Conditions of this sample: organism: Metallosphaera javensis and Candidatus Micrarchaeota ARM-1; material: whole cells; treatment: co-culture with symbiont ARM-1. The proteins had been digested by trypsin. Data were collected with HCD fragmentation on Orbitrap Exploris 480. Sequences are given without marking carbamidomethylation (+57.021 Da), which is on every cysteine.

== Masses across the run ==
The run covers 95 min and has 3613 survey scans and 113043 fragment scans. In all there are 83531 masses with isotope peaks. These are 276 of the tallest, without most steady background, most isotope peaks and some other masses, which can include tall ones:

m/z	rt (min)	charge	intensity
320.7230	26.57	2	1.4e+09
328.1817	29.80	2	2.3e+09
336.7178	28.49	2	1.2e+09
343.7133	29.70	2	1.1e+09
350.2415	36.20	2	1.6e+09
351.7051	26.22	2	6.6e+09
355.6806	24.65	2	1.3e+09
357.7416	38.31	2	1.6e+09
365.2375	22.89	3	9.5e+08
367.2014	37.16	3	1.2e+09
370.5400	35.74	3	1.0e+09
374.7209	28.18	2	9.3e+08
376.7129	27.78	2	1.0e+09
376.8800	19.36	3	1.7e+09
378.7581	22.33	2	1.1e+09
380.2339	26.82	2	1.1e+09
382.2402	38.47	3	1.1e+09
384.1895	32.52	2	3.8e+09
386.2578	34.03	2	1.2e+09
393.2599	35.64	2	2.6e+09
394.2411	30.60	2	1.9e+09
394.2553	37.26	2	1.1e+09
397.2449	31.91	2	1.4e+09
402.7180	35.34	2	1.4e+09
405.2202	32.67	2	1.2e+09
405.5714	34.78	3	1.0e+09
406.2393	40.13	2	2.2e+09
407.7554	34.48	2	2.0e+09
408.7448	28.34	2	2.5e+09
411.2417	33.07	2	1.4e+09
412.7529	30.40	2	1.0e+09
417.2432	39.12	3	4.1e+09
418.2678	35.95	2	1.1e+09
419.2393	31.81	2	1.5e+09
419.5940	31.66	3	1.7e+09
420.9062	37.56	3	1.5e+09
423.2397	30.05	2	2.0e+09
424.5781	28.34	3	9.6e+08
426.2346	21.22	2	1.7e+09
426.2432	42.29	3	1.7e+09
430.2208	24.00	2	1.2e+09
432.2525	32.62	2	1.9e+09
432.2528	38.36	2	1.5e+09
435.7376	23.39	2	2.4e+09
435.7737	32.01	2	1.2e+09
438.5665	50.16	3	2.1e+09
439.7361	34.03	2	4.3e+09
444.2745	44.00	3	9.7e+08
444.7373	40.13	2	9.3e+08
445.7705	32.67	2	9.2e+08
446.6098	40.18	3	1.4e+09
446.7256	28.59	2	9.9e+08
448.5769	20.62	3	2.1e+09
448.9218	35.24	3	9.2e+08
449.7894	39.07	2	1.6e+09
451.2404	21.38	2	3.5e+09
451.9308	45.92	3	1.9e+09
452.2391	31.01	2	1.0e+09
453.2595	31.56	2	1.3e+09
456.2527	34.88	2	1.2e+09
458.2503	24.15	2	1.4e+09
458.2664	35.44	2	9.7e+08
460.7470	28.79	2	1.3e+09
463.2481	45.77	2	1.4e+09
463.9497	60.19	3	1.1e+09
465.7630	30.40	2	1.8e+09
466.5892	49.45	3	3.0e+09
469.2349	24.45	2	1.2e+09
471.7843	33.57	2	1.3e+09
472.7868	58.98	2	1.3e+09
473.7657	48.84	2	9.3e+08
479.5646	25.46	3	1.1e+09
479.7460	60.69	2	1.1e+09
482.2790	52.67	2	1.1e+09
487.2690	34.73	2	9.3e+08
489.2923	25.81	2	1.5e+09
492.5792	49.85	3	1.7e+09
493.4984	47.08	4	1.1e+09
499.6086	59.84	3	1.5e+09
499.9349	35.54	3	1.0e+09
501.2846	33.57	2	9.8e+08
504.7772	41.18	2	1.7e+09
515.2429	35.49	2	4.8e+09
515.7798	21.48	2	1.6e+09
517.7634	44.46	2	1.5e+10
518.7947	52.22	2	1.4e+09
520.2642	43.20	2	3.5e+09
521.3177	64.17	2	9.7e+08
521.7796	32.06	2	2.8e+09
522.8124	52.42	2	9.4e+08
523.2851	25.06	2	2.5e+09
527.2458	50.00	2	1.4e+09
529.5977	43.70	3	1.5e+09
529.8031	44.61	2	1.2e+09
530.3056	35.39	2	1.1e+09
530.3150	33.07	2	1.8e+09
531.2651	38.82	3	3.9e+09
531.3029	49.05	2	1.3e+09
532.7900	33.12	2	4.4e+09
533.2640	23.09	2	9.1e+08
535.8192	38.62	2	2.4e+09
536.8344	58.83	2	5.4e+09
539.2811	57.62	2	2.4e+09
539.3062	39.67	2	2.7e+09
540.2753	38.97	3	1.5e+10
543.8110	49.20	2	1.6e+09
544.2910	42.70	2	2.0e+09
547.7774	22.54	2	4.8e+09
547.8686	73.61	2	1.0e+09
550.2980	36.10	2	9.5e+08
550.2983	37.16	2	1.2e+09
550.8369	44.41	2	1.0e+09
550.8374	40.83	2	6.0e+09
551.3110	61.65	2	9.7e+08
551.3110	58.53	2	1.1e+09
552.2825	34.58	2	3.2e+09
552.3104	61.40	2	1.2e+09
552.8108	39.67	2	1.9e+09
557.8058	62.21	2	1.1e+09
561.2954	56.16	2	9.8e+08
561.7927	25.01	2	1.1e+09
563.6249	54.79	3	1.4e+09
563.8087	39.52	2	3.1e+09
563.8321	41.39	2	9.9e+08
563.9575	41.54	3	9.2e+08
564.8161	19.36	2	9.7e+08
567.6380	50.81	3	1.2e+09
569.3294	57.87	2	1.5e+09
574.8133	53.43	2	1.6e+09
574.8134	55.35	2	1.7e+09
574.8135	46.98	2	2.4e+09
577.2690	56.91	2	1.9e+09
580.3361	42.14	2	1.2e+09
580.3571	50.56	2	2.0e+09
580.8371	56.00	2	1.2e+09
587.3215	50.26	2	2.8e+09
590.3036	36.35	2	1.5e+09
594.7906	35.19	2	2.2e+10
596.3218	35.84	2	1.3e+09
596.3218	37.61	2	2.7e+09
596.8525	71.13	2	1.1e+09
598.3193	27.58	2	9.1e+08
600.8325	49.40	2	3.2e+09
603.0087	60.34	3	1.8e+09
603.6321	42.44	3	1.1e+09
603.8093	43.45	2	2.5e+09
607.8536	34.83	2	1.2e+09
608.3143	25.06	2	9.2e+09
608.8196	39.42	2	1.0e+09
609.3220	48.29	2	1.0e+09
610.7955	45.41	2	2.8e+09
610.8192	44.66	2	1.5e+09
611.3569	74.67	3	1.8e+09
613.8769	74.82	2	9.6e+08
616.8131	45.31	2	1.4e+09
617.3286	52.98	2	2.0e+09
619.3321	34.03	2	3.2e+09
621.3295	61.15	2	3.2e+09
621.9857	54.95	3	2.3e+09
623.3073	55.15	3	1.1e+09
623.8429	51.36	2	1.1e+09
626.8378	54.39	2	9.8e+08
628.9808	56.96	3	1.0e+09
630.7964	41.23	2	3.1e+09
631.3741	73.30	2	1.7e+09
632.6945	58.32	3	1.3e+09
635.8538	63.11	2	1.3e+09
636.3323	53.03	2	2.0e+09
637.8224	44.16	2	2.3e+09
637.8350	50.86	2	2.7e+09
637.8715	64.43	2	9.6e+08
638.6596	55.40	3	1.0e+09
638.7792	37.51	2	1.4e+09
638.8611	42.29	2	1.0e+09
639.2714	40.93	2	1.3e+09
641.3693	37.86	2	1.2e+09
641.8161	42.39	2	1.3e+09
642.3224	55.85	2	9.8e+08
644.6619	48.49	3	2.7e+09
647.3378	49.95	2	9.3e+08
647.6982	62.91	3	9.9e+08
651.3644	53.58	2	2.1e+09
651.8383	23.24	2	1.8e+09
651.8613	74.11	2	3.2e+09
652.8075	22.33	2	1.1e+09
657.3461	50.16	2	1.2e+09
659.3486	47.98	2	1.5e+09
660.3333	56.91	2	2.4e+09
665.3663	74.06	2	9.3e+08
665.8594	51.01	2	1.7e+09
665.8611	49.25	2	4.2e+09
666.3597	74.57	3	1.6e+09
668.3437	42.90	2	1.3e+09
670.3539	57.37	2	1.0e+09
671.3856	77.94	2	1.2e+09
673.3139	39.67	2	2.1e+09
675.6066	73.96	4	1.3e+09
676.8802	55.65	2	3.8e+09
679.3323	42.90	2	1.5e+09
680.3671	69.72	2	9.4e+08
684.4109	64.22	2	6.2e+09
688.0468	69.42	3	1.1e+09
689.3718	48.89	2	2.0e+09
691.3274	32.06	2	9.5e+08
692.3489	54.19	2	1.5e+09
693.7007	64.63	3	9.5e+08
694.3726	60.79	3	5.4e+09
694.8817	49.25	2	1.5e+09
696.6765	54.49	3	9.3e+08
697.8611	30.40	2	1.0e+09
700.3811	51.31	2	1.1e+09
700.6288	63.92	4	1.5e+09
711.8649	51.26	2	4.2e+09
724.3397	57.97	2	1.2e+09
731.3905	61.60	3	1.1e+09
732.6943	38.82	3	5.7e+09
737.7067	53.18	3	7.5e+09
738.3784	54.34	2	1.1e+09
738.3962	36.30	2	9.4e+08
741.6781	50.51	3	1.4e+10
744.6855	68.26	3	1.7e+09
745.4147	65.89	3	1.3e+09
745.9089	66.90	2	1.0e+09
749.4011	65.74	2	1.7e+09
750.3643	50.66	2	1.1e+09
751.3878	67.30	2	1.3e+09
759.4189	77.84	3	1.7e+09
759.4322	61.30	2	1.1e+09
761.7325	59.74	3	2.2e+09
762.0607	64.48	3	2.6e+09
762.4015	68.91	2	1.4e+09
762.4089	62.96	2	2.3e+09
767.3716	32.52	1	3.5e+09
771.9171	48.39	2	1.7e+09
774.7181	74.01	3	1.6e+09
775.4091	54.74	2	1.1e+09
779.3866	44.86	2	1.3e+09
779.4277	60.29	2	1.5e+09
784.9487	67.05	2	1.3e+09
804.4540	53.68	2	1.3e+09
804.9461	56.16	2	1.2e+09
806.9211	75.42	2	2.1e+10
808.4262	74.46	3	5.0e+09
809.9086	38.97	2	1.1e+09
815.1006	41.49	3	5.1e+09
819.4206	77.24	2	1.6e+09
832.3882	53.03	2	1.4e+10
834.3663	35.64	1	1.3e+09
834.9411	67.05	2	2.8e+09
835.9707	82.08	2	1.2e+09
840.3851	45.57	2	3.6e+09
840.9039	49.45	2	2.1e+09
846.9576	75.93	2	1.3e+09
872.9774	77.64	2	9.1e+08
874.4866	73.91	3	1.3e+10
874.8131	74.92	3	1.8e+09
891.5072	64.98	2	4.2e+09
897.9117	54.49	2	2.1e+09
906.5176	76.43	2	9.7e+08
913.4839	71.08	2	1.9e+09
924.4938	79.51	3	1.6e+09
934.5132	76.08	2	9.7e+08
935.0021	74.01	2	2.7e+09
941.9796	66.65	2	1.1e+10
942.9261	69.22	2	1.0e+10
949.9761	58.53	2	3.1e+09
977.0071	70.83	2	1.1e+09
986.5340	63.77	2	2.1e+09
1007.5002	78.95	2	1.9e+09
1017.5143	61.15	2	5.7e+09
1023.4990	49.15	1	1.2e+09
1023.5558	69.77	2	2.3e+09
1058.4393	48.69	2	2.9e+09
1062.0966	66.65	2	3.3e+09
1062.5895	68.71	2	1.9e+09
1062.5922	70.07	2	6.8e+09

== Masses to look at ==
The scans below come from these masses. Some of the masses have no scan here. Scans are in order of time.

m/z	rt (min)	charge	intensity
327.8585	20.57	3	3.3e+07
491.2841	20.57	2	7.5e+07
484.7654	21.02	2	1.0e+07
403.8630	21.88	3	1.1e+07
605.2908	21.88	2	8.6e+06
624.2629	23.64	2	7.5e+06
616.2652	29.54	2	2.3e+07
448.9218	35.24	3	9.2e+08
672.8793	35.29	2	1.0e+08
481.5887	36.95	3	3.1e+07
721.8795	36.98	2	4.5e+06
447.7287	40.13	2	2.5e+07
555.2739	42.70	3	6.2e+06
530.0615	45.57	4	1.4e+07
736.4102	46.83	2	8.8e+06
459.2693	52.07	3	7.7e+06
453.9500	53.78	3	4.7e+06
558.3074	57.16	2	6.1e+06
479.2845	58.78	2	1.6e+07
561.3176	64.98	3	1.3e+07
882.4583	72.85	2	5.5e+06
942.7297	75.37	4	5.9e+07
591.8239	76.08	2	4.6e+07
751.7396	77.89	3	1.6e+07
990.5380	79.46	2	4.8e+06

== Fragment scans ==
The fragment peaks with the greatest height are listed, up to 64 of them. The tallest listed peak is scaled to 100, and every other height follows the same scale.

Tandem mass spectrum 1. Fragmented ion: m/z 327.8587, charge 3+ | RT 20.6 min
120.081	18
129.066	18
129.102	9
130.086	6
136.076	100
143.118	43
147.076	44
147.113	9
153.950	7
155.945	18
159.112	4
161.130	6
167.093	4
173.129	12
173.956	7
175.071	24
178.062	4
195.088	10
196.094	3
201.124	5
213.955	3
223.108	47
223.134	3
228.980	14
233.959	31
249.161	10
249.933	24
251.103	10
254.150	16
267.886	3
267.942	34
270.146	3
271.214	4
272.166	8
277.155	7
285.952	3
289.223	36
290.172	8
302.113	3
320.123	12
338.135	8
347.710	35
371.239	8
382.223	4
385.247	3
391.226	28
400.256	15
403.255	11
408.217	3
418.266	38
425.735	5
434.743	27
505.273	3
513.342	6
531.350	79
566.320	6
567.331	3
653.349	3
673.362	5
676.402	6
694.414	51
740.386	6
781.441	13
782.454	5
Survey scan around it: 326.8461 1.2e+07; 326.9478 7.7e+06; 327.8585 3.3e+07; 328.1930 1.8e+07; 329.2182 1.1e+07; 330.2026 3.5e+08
Interpretation: LSSYLEK(+14.02)K
Assignment confidence: 90%
Labelled peaks:
| m/z | ion |
|---|---|
| 147.113 | y1 |
| 289.223 | y2 |
| 418.266 | y3 |
| 531.350 | y4 |
| 694.414 | y5 |
| 347.710 | y5++ |
| 781.441 | y6 |
| 391.226 | y6++ |
| 434.743 | y7++ |
| 201.124 | b2 |
| 129.102 | y1-H2O |
| 130.086 | y1-NH3 |
| 271.214 | y2-H2O |
| 400.256 | y3-H2O |
| 513.342 | y4-H2O |
| 676.402 | y5-H2O |
| 382.223 | y6-H2O++ |
| 425.735 | y7-H2O++ |
| 270.146 | b3-H2O |
| 173.129 | a2 |
| 147.076 | int(SS-CO) |
| 175.071 | int(SS) |
| 223.108 | int(SY-CO) |
| 249.161 | int(YL-CO) |
| 251.103 | int(SY) |
| 277.155 | int(YL) |
| 320.123 | int(SSY-H2O) |
| 338.135 | int(SSY) |
| 385.247 | int(LEK(+14.02)) |
| 136.076 | Imm-Y |

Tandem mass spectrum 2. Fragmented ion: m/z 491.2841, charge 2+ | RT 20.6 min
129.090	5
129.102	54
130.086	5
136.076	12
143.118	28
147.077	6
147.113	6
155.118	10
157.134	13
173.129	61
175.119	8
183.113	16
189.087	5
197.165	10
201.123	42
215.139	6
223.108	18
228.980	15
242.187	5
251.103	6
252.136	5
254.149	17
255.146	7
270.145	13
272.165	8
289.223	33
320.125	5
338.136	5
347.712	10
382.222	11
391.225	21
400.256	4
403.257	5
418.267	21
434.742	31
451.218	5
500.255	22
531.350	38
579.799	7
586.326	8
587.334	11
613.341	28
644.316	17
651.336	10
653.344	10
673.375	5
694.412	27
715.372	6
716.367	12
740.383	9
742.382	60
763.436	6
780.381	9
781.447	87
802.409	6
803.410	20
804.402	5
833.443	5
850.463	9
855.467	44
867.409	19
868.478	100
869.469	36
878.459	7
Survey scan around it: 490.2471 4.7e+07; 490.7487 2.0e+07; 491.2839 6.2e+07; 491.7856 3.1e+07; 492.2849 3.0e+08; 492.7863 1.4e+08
The same neutral mass as scan 1, at another charge and at about the same time. Recurring here: scan 1's y2, y3, y4, y5, y5++, y6, y6++ and y7++.
Interpretation: LSSYLEK(+14.02)K
Assignment confidence: 90%
Labelled peaks:
| m/z | ion |
|---|---|
| 147.113 | y1 |
| 289.223 | y2 |
| 418.267 | y3 |
| 531.350 | y4 |
| 694.412 | y5 |
| 347.712 | y5++ |
| 781.447 | y6 |
| 391.225 | y6++ |
| 868.478 | y7 |
| 434.742 | y7++ |
| 201.123 | b2 |
| 451.218 | b4 |
| 129.102 | y1-H2O |
| 130.086 | y1-NH3 |
| 400.256 | y3-H2O |
| 763.436 | y6-H2O |
| 382.222 | y6-H2O++ |
| 850.463 | y7-H2O |
| 183.113 | b2-H2O |
| 270.145 | b3-H2O |
| 173.129 | a2 |
| 223.108 | int(SY-CO) |
| 251.103 | int(SY) |
| 320.125 | int(SSY-H2O) |
| 338.136 | int(SSY) |
| 136.076 | Imm-Y |

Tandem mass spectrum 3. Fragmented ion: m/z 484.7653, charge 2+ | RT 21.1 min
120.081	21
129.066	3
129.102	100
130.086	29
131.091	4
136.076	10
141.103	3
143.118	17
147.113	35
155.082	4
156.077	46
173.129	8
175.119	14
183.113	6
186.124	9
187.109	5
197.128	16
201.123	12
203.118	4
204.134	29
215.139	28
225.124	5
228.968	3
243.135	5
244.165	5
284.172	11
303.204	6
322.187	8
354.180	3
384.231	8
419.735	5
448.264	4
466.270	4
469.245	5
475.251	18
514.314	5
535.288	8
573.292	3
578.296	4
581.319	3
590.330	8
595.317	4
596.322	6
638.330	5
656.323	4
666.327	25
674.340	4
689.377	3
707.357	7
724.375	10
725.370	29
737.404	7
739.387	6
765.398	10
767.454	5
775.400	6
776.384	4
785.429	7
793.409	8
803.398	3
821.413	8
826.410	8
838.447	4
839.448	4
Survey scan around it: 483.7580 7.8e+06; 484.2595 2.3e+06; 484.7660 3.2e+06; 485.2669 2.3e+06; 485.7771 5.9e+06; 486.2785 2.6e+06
Interpretation: K(+14.02)TFSGMVGK
Assignment confidence: 90%
Labelled peaks:
| m/z | ion |
|---|---|
| 147.113 | y1 |
| 204.134 | y2 |
| 303.204 | y3 |
| 578.296 | y6 |
| 725.370 | y7 |
| 826.410 | y8 |
| 244.165 | b2 |
| 535.288 | b5 |
| 666.327 | b6 |
| 765.398 | b7 |
| 129.102 | y1-H2O |
| 130.086 | y1-NH3 |
| 186.124 | y2-H2O |
| 187.109 | y2-NH3 |
| 707.357 | y7-H2O |
| 354.180 | y7-H2O++ |
| 638.330 | a6 |
| 737.404 | a7 |
| 120.081 | Imm-F |
| 131.091 | y1-NH3 13C |

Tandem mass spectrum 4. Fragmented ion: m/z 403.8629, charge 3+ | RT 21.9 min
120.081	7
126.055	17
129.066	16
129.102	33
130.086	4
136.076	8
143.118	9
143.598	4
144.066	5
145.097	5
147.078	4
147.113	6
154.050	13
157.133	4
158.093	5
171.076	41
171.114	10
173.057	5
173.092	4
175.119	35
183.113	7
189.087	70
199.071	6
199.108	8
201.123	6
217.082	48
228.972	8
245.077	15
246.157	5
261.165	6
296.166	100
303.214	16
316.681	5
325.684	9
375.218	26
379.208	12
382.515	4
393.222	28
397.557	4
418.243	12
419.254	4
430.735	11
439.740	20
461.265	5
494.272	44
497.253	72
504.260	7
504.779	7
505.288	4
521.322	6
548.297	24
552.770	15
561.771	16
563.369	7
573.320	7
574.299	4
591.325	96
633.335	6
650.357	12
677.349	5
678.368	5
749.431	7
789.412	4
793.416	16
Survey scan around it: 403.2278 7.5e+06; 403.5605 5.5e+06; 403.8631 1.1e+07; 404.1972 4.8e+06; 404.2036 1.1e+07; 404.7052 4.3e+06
Interpretation: SEDEVEK(+14.02)GFR
Assignment confidence: 85%
Next best: something unlisted, probability 15%
Labelled peaks:
| m/z | ion |
|---|---|
| 175.119 | y1 |
| 379.208 | y3 |
| 521.322 | y4 |
| 261.165 | y4++ |
| 650.357 | y5 |
| 325.684 | y5++ |
| 749.431 | y6 |
| 375.218 | y6++ |
| 439.740 | y7++ |
| 497.253 | y8++ |
| 561.771 | y9++ |
| 217.082 | b2 |
| 158.093 | y1-NH3 |
| 633.335 | y5-NH3 |
| 316.681 | y5-H2O++ |
| 430.735 | y7-H2O++ |
| 552.770 | y9-H2O++ |
| 199.071 | b2-H2O |
| 189.087 | a2 |
| 120.081 | Imm-F |

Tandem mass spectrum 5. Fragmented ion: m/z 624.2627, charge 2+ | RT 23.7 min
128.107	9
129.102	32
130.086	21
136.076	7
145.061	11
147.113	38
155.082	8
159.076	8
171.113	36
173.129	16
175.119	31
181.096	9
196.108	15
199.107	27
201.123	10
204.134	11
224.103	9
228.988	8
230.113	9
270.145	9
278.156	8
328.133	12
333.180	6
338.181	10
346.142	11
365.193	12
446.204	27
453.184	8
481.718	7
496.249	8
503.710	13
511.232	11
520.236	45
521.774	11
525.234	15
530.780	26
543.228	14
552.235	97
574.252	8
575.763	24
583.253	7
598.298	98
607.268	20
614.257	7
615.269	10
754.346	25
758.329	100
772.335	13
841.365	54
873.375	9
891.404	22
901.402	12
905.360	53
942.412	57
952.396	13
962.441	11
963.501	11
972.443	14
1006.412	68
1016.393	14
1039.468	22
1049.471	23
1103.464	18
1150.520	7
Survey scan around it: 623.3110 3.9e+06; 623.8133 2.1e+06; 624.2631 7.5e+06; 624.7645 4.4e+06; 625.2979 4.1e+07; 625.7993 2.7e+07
Interpretation: GSPTM(+15.99)CPYYR
Assignment confidence: 99%
Labelled peaks:
| m/z | ion |
|---|---|
| 175.119 | y1 |
| 338.181 | y2 |
| 598.298 | y4 |
| 758.329 | y5 |
| 905.360 | y6 |
| 453.184 | y6++ |
| 1006.412 | y7 |
| 503.710 | y7++ |
| 1103.464 | y8 |
| 552.235 | y8++ |
| 145.061 | b2 |
| 841.365 | y6-CH4SO |
| 942.412 | y7-CH4SO |
| 1039.468 | y8-CH4SO |
| 520.236 | y8-CH4SO++ |
| 543.228 | y8-H2O++ |
| 224.103 | b3-H2O |
| 328.133 | int(PTM(+15.99)-H2O) |
| 346.142 | int(PTM(+15.99)) |
| 136.076 | Imm-Y |

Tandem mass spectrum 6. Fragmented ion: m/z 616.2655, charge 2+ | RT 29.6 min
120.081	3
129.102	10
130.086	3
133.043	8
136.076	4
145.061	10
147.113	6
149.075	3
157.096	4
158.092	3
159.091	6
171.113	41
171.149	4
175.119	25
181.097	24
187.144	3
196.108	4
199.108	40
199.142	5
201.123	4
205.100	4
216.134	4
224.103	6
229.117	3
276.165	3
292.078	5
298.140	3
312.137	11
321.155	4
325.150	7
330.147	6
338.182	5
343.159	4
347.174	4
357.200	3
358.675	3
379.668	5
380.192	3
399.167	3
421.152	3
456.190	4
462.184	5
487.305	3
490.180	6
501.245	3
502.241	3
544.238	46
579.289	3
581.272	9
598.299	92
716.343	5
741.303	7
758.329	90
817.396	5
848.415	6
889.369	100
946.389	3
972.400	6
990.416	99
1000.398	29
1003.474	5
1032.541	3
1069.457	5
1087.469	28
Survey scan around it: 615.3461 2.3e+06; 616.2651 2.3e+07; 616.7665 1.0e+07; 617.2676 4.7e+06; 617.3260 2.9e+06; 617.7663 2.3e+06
Compared with scan 5, the neutral mass is about 15.99 Da lighter. Shared peaks include that scan's b2, y1, y2, y4 and y5. Moved by the same mass, divided by the ion's charge: that scan's y6 to 889.369, y7 to 990.416, y8 to 1087.469, y8++ to 544.238.
Interpretation: GSPTMCPYYR
Assignment confidence: 99%
Labelled peaks:
| m/z | ion |
|---|---|
| 175.119 | y1 |
| 338.182 | y2 |
| 501.245 | y3 |
| 598.299 | y4 |
| 758.329 | y5 |
| 379.668 | y5++ |
| 889.369 | y6 |
| 990.416 | y7 |
| 1087.469 | y8 |
| 544.238 | y8++ |
| 145.061 | b2 |
| 343.159 | b4 |
| 158.092 | y1-NH3 |
| 321.155 | y2-NH3 |
| 581.272 | y4-NH3 |
| 741.303 | y5-NH3 |
| 972.400 | y7-H2O |
| 1069.457 | y8-H2O |
| 224.103 | b3-H2O |
| 325.150 | b4-H2O |
| 456.190 | b5-H2O |
| 171.113 | int(PT-CO) |
| 181.097 | int(PT-H2O) |
| 199.108 | int(PT) |
| 292.078 | int(MC) |
| 312.137 | int(PTM-H2O) |
| 330.147 | int(PTM) |
| 421.152 | int(CPY) |
| 490.180 | int(PTMC) |
| 133.043 | Imm-C(cam) |
| 136.076 | Imm-Y |

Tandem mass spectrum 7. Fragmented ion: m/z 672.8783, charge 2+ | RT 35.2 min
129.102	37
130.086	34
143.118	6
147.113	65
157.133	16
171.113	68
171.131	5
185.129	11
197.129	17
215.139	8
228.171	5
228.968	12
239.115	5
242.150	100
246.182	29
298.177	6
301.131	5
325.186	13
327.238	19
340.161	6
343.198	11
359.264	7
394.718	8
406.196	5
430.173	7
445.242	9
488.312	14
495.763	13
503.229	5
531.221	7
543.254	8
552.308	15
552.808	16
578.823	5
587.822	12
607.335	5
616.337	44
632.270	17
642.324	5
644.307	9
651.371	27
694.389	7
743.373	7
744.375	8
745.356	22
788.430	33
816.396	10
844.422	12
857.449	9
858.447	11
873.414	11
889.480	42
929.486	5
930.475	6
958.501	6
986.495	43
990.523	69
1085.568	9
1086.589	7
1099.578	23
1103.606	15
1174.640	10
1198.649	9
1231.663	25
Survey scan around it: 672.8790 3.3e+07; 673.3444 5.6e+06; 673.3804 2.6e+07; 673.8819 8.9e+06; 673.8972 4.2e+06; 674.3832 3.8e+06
Interpretation: IGALTTHYEIVK
Assignment confidence: 99%
Labelled peaks:
| m/z | ion |
|---|---|
| 147.113 | y1 |
| 246.182 | y2 |
| 359.264 | y3 |
| 488.312 | y4 |
| 651.371 | y5 |
| 788.430 | y6 |
| 394.718 | y6++ |
| 889.480 | y7 |
| 445.242 | y7++ |
| 990.523 | y8 |
| 495.763 | y8++ |
| 1103.606 | y9 |
| 552.308 | y9++ |
| 1174.640 | y10 |
| 587.822 | y10++ |
| 1231.663 | y11 |
| 616.337 | y11++ |
| 171.113 | b2 |
| 242.150 | b3 |
| 694.389 | b7 |
| 857.449 | b8 |
| 986.495 | b9 |
| 1099.578 | b10 |
| 1198.649 | b11 |
| 129.102 | y1-H2O |
| 130.086 | y1-NH3 |
| 228.171 | y2-H2O |
| 1086.589 | y9-NH3 |
| 578.823 | y10-H2O++ |
| 607.335 | y11-H2O++ |
| 143.118 | a2 |
| 958.501 | a9 |
| 157.133 | int(AL-CO) |
| 185.129 | int(AL) |
| 197.129 | int(LT-H2O) |
| 215.139 | int(LT) |
| 239.115 | int(TH) |
| 301.131 | int(HY) |
| 340.161 | int(TTH) |
| 343.198 | int(GALT) |
| 406.196 | int(YEI) |
| 430.173 | int(HYE) |
| 531.221 | int(THYE) |
| 543.254 | int(HYEI) |
| 552.808 | y9++ 13C |

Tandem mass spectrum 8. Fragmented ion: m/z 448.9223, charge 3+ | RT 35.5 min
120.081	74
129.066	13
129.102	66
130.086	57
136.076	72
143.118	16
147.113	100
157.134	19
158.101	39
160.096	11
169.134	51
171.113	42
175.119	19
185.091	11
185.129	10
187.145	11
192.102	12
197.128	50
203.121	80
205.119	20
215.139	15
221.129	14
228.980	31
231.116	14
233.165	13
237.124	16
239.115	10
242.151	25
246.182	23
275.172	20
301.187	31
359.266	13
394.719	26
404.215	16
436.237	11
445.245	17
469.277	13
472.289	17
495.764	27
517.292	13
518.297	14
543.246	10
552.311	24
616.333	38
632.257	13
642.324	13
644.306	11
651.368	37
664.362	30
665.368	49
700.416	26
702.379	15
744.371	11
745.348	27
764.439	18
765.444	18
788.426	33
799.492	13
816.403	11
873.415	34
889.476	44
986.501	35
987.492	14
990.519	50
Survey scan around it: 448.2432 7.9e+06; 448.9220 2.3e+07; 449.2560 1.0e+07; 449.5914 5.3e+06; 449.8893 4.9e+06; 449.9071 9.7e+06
The same neutral mass as scan 7, at another charge and at about the same time. Recurring here: scan 7's y6, y6++, y7, y7++, y8, y8++, y9++ and y11++.
Interpretation: IGALTTHYEIVK
Assignment confidence: 99%
Labelled peaks:
| m/z | ion |
|---|---|
| 147.113 | y1 |
| 246.182 | y2 |
| 359.266 | y3 |
| 651.368 | y5 |
| 788.426 | y6 |
| 394.719 | y6++ |
| 889.476 | y7 |
| 445.245 | y7++ |
| 990.519 | y8 |
| 495.764 | y8++ |
| 552.311 | y9++ |
| 616.333 | y11++ |
| 171.113 | b2 |
| 242.151 | b3 |
| 986.501 | b9 |
| 129.102 | y1-H2O |
| 130.086 | y1-NH3 |
| 436.237 | y7-H2O++ |
| 143.118 | a2 |
| 129.066 | int(GA) |
| 157.134 | int(AL-CO) |
| 185.129 | int(AL) |
| 187.145 | int(LT-CO) |
| 197.128 | int(LT-H2O) |
| 215.139 | int(LT) |
| 239.115 | int(TH) |
| 136.076 | Imm-Y |

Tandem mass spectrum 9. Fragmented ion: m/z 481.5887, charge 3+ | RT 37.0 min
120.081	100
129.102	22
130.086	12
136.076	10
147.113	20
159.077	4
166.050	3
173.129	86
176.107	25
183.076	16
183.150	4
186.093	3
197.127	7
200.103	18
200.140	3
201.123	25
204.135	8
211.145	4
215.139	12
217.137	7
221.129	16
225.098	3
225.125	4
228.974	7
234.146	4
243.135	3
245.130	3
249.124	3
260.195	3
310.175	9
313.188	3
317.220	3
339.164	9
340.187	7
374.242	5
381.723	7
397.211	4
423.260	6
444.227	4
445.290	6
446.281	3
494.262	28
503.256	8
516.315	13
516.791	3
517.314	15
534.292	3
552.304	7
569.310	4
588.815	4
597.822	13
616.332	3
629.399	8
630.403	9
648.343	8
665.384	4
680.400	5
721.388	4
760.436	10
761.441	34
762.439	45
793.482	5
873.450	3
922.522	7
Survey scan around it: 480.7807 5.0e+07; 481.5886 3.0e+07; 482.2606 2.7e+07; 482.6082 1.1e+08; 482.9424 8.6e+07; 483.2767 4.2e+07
Interpretation: FTGSQELKELYK
Assignment confidence: 99%
Labelled peaks:
| m/z | ion |
|---|---|
| 147.113 | y1 |
| 310.175 | y2 |
| 423.260 | y3 |
| 552.304 | y4 |
| 680.400 | y5 |
| 793.482 | y6 |
| 922.522 | y7 |
| 569.310 | y9++ |
| 597.822 | y10++ |
| 648.343 | y11++ |
| 249.124 | b2 |
| 129.102 | y1-H2O |
| 130.086 | y1-NH3 |
| 534.292 | y4-H2O |
| 516.791 | y8-H2O++ |
| 588.815 | y10-H2O++ |
| 873.450 | b8-H2O |
| 221.129 | a2 |
| 120.081 | Imm-F |
| 136.076 | Imm-Y |
Likely also present: TVMIAAGIGK (2+, m/z 480.78): b2 201.123, y2 204.135, y3 317.220, y4 374.242, y6 516.315, y7 629.399, y8 760.436

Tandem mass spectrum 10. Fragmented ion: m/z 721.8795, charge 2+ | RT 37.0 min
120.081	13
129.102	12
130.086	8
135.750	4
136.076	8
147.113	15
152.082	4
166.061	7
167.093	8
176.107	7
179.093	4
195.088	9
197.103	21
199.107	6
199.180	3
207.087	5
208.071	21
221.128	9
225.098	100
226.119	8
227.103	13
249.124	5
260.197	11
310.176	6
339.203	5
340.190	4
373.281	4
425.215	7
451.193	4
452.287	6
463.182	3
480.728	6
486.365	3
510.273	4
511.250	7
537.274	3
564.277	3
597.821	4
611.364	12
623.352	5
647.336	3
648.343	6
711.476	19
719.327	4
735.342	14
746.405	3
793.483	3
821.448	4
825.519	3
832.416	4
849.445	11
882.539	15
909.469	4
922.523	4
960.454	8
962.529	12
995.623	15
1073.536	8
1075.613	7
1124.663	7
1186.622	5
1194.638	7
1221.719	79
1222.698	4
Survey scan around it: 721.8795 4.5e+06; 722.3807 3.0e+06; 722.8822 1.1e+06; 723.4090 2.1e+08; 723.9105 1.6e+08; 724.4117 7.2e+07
The same neutral mass as scan 9, in a different charge state and at about the same time. Shared peaks include that scan's b2, y1, y2, y6, y7, y10++ and y11++.
Interpretation: FTGSQELKELYK
Assignment confidence: 90%
Labelled peaks:
| m/z | ion |
|---|---|
| 147.113 | y1 |
| 310.176 | y2 |
| 793.483 | y6 |
| 922.523 | y7 |
| 1194.638 | y10 |
| 597.821 | y10++ |
| 648.343 | y11++ |
| 249.124 | b2 |
| 129.102 | y1-H2O |
| 130.086 | y1-NH3 |
| 221.128 | a2 |
| 120.081 | Imm-F |
| 136.076 | Imm-Y |

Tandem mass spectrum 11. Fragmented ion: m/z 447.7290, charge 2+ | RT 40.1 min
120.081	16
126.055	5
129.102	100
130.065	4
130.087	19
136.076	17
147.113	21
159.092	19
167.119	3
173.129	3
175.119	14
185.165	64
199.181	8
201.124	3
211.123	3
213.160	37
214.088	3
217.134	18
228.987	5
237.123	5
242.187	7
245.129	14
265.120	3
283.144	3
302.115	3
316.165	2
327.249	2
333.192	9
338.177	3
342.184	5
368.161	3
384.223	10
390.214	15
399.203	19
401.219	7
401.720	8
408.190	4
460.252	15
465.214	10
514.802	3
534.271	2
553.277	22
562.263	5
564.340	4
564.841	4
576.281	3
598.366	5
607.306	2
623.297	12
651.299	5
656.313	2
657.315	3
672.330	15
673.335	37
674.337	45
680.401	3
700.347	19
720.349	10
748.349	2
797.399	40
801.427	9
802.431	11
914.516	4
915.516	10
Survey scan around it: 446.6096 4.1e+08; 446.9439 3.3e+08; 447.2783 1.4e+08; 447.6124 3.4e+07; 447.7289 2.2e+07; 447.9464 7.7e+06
Interpretation: PPFYGWK
Assignment confidence: 99%
Labelled peaks:
| m/z | ion |
|---|---|
| 147.113 | y1 |
| 333.192 | y2 |
| 390.214 | y3 |
| 553.277 | y4 |
| 700.347 | y5 |
| 797.399 | y6 |
| 399.203 | y6++ |
| 342.184 | b3 |
| 562.263 | b5 |
| 748.349 | b6 |
| 129.102 | y1-H2O |
| 130.087 | y1-NH3 |
| 316.165 | y2-NH3 |
| 167.119 | a2 |
| 534.271 | a5 |
| 720.349 | a6 |
| 368.161 | int(FYG) |
| 408.190 | int(PFY) |
| 465.214 | int(PFYG) |
| 120.081 | Imm-F |
| 136.076 | Imm-Y |
| 159.092 | Imm-W |

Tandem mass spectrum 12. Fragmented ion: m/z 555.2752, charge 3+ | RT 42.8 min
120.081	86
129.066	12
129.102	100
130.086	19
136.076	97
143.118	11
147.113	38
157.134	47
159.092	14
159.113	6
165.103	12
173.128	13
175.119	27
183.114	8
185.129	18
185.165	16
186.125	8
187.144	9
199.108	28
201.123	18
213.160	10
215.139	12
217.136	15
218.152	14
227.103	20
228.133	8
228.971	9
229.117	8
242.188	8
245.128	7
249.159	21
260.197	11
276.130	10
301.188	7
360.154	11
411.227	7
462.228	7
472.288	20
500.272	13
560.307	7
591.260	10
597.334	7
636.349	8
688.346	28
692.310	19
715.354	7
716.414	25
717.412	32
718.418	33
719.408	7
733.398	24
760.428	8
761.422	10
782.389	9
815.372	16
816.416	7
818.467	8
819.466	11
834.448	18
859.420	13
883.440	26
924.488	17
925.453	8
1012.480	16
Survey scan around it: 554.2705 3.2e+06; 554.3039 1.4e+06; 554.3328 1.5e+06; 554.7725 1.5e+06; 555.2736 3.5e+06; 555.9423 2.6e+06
Interpretation: KEIEPFDLSE(+14.02)DEAK
Assignment confidence: 50%
Next best: KEIEPFDLSED(+14.02)EAK, probability 20%; KEIEPFDLSEDE(+14.02)AK, probability 10%; something unlisted, probability 20%
The doubt is over which residue is modified.
Labelled peaks (first sequence):
| m/z | ion |
|---|---|
| 147.113 | y1 |
| 218.152 | y2 |
| 462.228 | y4 |
| 692.310 | y6 |
| 500.272 | b4 |
| 597.334 | b5 |
| 859.420 | b7 |
| 129.102 | y1-H2O |
| 130.086 | y1-NH3 |
| 201.123 | y2-NH3 |
| 120.081 | Imm-F |

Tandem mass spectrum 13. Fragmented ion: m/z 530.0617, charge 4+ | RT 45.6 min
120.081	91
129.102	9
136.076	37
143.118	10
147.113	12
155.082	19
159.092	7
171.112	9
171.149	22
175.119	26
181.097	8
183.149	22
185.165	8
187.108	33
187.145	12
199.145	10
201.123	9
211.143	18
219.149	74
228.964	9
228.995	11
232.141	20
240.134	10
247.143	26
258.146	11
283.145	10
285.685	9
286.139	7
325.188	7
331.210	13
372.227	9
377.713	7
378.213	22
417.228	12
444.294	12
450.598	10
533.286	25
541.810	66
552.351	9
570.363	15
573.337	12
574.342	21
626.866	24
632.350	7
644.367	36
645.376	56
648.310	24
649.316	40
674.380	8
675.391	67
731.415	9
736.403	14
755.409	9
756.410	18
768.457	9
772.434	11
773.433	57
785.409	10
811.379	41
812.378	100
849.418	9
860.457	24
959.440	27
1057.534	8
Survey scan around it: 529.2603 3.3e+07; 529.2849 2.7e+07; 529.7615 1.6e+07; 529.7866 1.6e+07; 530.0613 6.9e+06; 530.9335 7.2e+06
Interpretation: LK(+14.02)NISPTPGIPIRPMLAER
Assignment confidence: 35%
Next best: something unlisted, probability 65%
Labelled peaks:
| m/z | ion |
|---|---|
| 175.119 | y1 |
| 541.810 | y9++ |
| 626.866 | y11++ |
| 675.391 | y12++ |
| 450.598 | y12+++ |
| 570.363 | b5 |
| 285.685 | b5++ |
| 768.457 | b7 |
| 552.351 | b5-H2O |

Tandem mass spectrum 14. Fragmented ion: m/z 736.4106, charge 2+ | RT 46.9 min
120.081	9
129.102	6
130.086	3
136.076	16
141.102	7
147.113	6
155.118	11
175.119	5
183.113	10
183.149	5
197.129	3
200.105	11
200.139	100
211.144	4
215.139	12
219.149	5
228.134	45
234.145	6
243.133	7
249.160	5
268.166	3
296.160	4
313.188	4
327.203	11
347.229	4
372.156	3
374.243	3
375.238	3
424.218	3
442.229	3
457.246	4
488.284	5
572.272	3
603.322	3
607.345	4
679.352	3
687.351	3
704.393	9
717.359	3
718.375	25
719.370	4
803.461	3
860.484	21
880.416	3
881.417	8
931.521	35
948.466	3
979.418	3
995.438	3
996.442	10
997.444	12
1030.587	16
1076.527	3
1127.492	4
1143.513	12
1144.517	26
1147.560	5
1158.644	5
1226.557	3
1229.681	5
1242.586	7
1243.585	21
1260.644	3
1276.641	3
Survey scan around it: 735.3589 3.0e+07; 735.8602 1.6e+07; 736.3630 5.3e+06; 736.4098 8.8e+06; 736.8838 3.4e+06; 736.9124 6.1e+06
Interpretation: EIAQVAGVTEVTVR
Assignment confidence: 99%
Labelled peaks:
| m/z | ion |
|---|---|
| 175.119 | y1 |
| 375.238 | y3 |
| 704.393 | y6 |
| 803.461 | y7 |
| 860.484 | y8 |
| 931.521 | y9 |
| 1030.587 | y10 |
| 1158.644 | y11 |
| 1229.681 | y12 |
| 243.133 | b2 |
| 442.229 | b4 |
| 296.160 | b3-H2O |
| 424.218 | b4-H2O |
| 215.139 | a2 |
| 228.134 | int(VAG) |
| 313.188 | int(IAQ) |
| 327.203 | int(VAGV) |

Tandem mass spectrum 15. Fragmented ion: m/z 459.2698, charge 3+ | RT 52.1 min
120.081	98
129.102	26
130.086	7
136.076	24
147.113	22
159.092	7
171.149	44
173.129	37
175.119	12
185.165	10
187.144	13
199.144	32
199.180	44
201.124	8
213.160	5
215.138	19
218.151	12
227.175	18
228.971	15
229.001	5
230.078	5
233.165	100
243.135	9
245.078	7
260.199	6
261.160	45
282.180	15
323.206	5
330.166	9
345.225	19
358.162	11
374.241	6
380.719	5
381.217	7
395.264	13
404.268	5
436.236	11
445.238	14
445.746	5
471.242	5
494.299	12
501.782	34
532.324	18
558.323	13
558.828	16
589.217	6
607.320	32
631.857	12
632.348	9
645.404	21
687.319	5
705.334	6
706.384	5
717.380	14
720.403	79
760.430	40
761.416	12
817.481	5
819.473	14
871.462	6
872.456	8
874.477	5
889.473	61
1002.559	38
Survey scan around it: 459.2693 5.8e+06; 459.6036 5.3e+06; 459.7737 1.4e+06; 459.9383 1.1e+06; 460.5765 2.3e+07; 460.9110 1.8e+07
Interpretation: IFLLEDLQTRK
Assignment confidence: 99%
Labelled peaks:
| m/z | ion |
|---|---|
| 147.113 | y1 |
| 532.324 | y4 |
| 645.404 | y5 |
| 323.206 | y5++ |
| 760.430 | y6 |
| 380.719 | y6++ |
| 889.473 | y7 |
| 445.238 | y7++ |
| 1002.559 | y8 |
| 501.782 | y8++ |
| 558.323 | y9++ |
| 631.857 | y10++ |
| 261.160 | b2 |
| 374.241 | b3 |
| 129.102 | y1-H2O |
| 130.086 | y1-NH3 |
| 871.462 | y7-H2O |
| 436.236 | y7-H2O++ |
| 233.165 | a2 |
| 199.180 | int(LL-CO) |
| 215.138 | int(LE-CO) |
| 227.175 | int(LL) |
| 243.135 | int(LE) |
| 245.078 | int(ED) |
| 358.162 | int(LED) |
| 471.242 | int(LLED) |
| 120.081 | Imm-F |
| 558.828 | y9++ 13C |

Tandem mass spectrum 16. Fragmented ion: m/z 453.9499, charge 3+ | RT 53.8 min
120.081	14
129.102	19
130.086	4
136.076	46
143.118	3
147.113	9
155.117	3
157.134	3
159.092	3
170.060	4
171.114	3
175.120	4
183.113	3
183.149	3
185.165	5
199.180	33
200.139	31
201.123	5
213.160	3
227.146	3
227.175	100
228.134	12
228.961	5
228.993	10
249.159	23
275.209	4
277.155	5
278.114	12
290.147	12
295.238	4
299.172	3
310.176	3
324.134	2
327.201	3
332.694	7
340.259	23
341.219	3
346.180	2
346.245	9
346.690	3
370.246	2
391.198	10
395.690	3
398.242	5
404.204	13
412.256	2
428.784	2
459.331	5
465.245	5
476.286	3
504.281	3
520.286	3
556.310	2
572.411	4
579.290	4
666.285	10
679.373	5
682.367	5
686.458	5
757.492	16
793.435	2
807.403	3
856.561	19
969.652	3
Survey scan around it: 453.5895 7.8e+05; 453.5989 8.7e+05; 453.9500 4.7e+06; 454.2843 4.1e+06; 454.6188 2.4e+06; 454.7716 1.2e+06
Interpretation: LYNIVANLIAKK
Assignment confidence: 99%
Labelled peaks:
| m/z | ion |
|---|---|
| 147.113 | y1 |
| 275.209 | y2 |
| 346.245 | y3 |
| 459.331 | y4 |
| 572.411 | y5 |
| 686.458 | y6 |
| 757.492 | y7 |
| 856.561 | y8 |
| 428.784 | y8++ |
| 969.652 | y9 |
| 277.155 | b2 |
| 391.198 | b3 |
| 504.281 | b4 |
| 129.102 | y1-H2O |
| 130.086 | y1-NH3 |
| 249.159 | a2 |
| 476.286 | a4 |
| 299.172 | int(ANL) |
| 327.201 | int(NIV) |
| 341.219 | int(NLI) |
| 398.242 | int(NIVA) |
| 412.256 | int(ANLI) |
| 136.076 | Imm-Y |

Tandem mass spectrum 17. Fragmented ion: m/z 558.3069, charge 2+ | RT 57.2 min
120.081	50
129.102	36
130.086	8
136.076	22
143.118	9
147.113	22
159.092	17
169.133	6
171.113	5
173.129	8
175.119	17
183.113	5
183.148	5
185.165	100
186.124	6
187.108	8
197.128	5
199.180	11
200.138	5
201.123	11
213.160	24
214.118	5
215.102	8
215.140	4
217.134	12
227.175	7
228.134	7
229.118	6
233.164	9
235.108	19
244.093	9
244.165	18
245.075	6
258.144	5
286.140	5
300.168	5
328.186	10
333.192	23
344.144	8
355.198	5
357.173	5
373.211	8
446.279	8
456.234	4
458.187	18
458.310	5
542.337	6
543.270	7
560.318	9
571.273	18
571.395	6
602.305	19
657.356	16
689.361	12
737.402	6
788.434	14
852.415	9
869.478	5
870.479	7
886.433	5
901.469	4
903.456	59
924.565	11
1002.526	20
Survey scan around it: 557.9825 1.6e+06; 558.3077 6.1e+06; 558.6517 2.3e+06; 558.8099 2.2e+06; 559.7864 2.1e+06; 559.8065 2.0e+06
Interpretation: IVDVENLWK
Assignment confidence: 99%
Labelled peaks:
| m/z | ion |
|---|---|
| 147.113 | y1 |
| 333.192 | y2 |
| 446.279 | y3 |
| 560.318 | y4 |
| 689.361 | y5 |
| 788.434 | y6 |
| 903.456 | y7 |
| 1002.526 | y8 |
| 213.160 | b2 |
| 328.186 | b3 |
| 129.102 | y1-H2O |
| 130.086 | y1-NH3 |
| 886.433 | y7-NH3 |
| 185.165 | a2 |
| 344.144 | int(DVE) |
| 458.187 | int(DVEN) |
| 159.092 | Imm-W |

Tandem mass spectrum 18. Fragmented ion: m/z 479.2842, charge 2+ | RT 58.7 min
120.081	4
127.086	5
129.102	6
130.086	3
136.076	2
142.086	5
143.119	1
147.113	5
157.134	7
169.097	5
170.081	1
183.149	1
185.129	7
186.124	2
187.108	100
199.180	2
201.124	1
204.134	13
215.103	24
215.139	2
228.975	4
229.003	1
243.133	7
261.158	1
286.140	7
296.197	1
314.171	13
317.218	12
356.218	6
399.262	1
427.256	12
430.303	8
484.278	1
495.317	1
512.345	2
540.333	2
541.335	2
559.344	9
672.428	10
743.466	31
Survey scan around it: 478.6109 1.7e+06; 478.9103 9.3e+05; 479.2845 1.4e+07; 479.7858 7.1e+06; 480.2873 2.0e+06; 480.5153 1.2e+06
Interpretation: DVALELLGK
Assignment confidence: 99%
Labelled peaks:
| m/z | ion |
|---|---|
| 147.113 | y1 |
| 204.134 | y2 |
| 317.218 | y3 |
| 430.303 | y4 |
| 559.344 | y5 |
| 672.428 | y6 |
| 743.466 | y7 |
| 215.103 | b2 |
| 286.140 | b3 |
| 129.102 | y1-H2O |
| 130.086 | y1-NH3 |
| 186.124 | y2-H2O |
| 541.335 | y5-H2O |
| 187.108 | a2 |
| 157.134 | int(AL-CO) |
| 185.129 | int(AL) |
| 215.139 | int(LE-CO) |
| 243.133 | int(LE) |
| 314.171 | int(ALE) |
| 356.218 | int(LEL) |
| 427.256 | int(ALEL) |

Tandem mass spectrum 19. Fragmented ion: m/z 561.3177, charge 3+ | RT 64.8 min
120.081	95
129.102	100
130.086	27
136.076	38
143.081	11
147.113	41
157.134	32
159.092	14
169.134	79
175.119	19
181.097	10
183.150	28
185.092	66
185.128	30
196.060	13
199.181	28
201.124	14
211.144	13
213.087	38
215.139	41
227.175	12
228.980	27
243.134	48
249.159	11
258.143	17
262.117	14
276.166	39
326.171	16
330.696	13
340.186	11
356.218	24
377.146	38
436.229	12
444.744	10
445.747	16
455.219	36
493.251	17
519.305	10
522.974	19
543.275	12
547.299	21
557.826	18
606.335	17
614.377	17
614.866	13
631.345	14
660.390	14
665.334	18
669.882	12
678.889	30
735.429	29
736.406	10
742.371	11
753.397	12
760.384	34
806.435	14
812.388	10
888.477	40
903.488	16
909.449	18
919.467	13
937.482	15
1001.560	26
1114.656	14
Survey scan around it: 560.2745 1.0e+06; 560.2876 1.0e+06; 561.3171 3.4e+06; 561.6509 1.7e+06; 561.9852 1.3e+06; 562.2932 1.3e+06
Interpretation: DPLEILLKEENLQK
Assignment confidence: 99%
Labelled peaks:
| m/z | ion |
|---|---|
| 147.113 | y1 |
| 631.345 | y5 |
| 760.384 | y6 |
| 888.477 | y7 |
| 444.744 | y7++ |
| 1001.560 | y8 |
| 1114.656 | y9 |
| 557.826 | y9++ |
| 614.377 | y10++ |
| 678.889 | y11++ |
| 735.429 | y12++ |
| 522.974 | y13+++ |
| 213.087 | b2 |
| 326.171 | b3 |
| 455.219 | b4 |
| 129.102 | y1-H2O |
| 130.086 | y1-NH3 |
| 258.143 | y2-NH3 |
| 742.371 | y6-H2O |
| 436.229 | y7-NH3++ |
| 669.882 | y11-H2O++ |
| 185.092 | a2 |
| 340.186 | int(PLE) |
| 356.218 | int(LEI) |

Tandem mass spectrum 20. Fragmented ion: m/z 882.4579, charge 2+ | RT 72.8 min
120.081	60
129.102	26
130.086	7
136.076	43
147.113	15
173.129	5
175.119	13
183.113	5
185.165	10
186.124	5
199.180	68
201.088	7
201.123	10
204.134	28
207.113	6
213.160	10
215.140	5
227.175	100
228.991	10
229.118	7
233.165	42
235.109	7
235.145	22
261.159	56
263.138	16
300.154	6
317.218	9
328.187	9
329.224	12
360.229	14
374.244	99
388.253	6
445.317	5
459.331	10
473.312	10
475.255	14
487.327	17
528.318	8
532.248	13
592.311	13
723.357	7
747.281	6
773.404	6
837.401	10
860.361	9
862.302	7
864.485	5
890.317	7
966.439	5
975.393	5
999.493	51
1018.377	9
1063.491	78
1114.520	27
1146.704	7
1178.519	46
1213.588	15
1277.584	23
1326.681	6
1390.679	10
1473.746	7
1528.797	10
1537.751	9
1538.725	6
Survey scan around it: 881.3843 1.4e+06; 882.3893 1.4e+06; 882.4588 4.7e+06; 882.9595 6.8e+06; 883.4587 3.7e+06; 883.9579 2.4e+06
Interpretation: IIFLVDPENMGM(+15.99)AIGK
Assignment confidence: 98%
Labelled peaks:
| m/z | ion |
|---|---|
| 147.113 | y1 |
| 204.134 | y2 |
| 317.218 | y3 |
| 388.253 | y4 |
| 592.311 | y6 |
| 723.357 | y7 |
| 837.401 | y8 |
| 966.439 | y9 |
| 1063.491 | y10 |
| 532.248 | y10++ |
| 1178.519 | y11 |
| 1277.584 | y12 |
| 1390.679 | y13 |
| 1537.751 | y14 |
| 227.175 | b2 |
| 374.244 | b3 |
| 487.327 | b4 |
| 129.102 | y1-H2O |
| 130.086 | y1-NH3 |
| 186.124 | y2-H2O |
| 528.318 | y6-CH4SO |
| 999.493 | y10-CH4SO |
| 1114.520 | y11-CH4SO |
| 1213.588 | y12-CH4SO |
| 1326.681 | y13-CH4SO |
| 1473.746 | y14-CH4SO |
| 199.180 | a2 |
| 459.331 | a4 |
| 185.165 | int(LV-CO) |
| 213.160 | int(LV) |
| 233.165 | int(IF-CO) |
| 261.159 | int(IF) |
| 328.187 | int(LVD) |
| 360.229 | int(FLV) |
| 473.312 | int(IFLV) |
| 475.255 | int(FLVD) |
| 120.081 | Imm-F |

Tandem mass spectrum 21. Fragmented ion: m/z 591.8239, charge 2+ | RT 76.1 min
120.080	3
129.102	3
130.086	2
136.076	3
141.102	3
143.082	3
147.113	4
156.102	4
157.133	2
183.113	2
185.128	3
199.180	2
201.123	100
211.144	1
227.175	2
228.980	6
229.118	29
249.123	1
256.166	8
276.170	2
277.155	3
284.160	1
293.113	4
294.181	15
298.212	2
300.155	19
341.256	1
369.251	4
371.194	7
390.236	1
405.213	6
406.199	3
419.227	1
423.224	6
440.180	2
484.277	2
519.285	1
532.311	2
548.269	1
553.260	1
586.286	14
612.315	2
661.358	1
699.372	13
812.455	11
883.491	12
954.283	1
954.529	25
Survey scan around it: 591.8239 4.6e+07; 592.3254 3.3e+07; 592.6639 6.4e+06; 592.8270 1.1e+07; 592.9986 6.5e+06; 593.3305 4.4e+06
Interpretation: DIAALLYEFK
Assignment confidence: 99%
Labelled peaks:
| m/z | ion |
|---|---|
| 147.113 | y1 |
| 294.181 | y2 |
| 423.224 | y3 |
| 586.286 | y4 |
| 699.372 | y5 |
| 812.455 | y6 |
| 883.491 | y7 |
| 954.529 | y8 |
| 229.118 | b2 |
| 300.155 | b3 |
| 371.194 | b4 |
| 484.277 | b5 |
| 129.102 | y1-H2O |
| 130.086 | y1-NH3 |
| 276.170 | y2-H2O |
| 277.155 | y2-NH3 |
| 405.213 | y3-H2O |
| 406.199 | y3-NH3 |
| 201.123 | a2 |
| 143.082 | int(AA) |
| 157.133 | int(IA-CO) |
| 185.128 | int(IA) |
| 199.180 | int(LL-CO) |
| 227.175 | int(LL) |
| 256.166 | int(IAA) |
| 293.113 | int(YE) |
| 298.212 | int(ALL) |
| 369.251 | int(IAAL) |
| 390.236 | int(LLY) |
| 440.180 | int(YEF) |
| 519.285 | int(LLYE) |
| 120.080 | Imm-F |
| 136.076 | Imm-Y |

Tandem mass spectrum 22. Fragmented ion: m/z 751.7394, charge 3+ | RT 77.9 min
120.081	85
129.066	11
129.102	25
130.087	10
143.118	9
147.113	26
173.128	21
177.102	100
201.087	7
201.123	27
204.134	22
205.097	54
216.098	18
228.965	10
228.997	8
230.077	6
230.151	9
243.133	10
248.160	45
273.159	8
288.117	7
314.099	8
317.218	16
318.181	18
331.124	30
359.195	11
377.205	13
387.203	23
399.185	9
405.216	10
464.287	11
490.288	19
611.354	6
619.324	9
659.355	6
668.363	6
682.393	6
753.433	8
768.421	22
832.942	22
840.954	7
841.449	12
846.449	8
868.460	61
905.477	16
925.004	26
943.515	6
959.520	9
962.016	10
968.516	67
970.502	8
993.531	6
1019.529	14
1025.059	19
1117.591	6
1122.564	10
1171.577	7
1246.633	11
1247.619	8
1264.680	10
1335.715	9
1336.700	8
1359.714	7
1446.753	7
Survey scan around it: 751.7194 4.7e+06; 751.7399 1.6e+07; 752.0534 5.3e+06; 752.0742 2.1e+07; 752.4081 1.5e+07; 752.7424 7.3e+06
Interpretation: GFLSIAESIAK(+14.02)EFNLELETK
Assignment confidence: 90%
Labelled peaks:
| m/z | ion |
|---|---|
| 147.113 | y1 |
| 248.160 | y2 |
| 377.205 | y3 |
| 490.288 | y4 |
| 619.324 | y5 |
| 846.449 | y7 |
| 993.531 | y8 |
| 1122.564 | y9 |
| 1264.680 | y10 |
| 1335.715 | y11 |
| 668.363 | y11++ |
| 768.421 | y13++ |
| 832.942 | y14++ |
| 868.460 | y15++ |
| 925.004 | y16++ |
| 968.516 | y17++ |
| 1025.059 | y18++ |
| 205.097 | b2 |
| 318.181 | b3 |
| 405.216 | b4 |
| 129.102 | y1-H2O |
| 130.087 | y1-NH3 |
| 230.151 | y2-H2O |
| 359.195 | y3-H2O |
| 659.355 | y11-H2O++ |
| 959.520 | y17-H2O++ |
| 387.203 | b4-H2O |
| 177.102 | a2 |
| 173.128 | int(LS-CO) |
| 201.087 | int(AE) |
| 201.123 | int(LS) |
| 243.133 | int(LE) |
| 288.117 | int(AES) |
| 120.081 | Imm-F |

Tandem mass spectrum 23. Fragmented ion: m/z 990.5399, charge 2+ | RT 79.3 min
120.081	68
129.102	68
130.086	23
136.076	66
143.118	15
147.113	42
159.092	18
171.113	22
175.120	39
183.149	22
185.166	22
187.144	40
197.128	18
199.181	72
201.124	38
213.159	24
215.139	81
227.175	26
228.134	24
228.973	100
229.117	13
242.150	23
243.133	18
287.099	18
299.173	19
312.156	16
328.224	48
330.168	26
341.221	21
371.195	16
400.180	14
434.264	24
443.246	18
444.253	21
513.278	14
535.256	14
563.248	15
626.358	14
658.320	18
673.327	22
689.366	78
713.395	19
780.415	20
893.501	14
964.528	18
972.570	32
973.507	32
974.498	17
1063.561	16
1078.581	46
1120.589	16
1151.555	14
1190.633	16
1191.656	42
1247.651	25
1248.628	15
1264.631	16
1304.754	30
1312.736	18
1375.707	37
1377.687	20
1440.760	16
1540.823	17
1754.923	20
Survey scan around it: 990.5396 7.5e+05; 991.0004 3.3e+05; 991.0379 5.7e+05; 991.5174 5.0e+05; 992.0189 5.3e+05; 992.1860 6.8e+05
Interpretation: ILGGGDYLLNALEEYLVK
Assignment confidence: 99%
Labelled peaks:
| m/z | ion |
|---|---|
| 147.113 | y1 |
| 780.415 | y6 |
| 893.501 | y7 |
| 964.528 | y8 |
| 1078.581 | y9 |
| 1191.656 | y10 |
| 1304.754 | y11 |
| 227.175 | b2 |
| 341.221 | b4 |
| 129.102 | y1-H2O |
| 130.086 | y1-NH3 |
| 658.320 | b7-H2O |
| 1440.760 | b14-H2O |
| 199.181 | a2 |
| 228.134 | int(LGG) |
| 287.099 | int(GGGD) |
| 299.173 | int(LNA) |
| 136.076 | Imm-Y |

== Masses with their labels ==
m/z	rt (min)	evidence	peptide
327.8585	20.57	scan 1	LSSYLEK(+14.02)K
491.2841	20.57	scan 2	LSSYLEK(+14.02)K
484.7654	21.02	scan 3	K(+14.02)TFSGMVGK
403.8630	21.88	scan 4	SEDEVEK(+14.02)GFR
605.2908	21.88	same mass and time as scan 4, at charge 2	SEDEVEK(+14.02)GFR
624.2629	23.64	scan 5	GSPTM(+15.99)CPYYR
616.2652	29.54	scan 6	GSPTMCPYYR
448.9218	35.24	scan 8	IGALTTHYEIVK
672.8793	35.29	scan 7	IGALTTHYEIVK
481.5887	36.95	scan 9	FTGSQELKELYK
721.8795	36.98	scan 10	FTGSQELKELYK
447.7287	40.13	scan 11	PPFYGWK
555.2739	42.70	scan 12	KEIEPFDLSE(+14.02)DEAK (only a guess)
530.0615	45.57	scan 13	LK(+14.02)NISPTPGIPIRPMLAER (only a guess)
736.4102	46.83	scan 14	EIAQVAGVTEVTVR
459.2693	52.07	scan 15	IFLLEDLQTRK
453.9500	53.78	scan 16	LYNIVANLIAKK
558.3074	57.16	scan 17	IVDVENLWK
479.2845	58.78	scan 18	DVALELLGK
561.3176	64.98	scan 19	DPLEILLKEENLQK
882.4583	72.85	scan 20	IIFLVDPENMGM(+15.99)AIGK
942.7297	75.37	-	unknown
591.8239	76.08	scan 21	DIAALLYEFK
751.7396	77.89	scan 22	GFLSIAESIAK(+14.02)EFNLELETK
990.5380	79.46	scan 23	ILGGGDYLLNALEEYLVK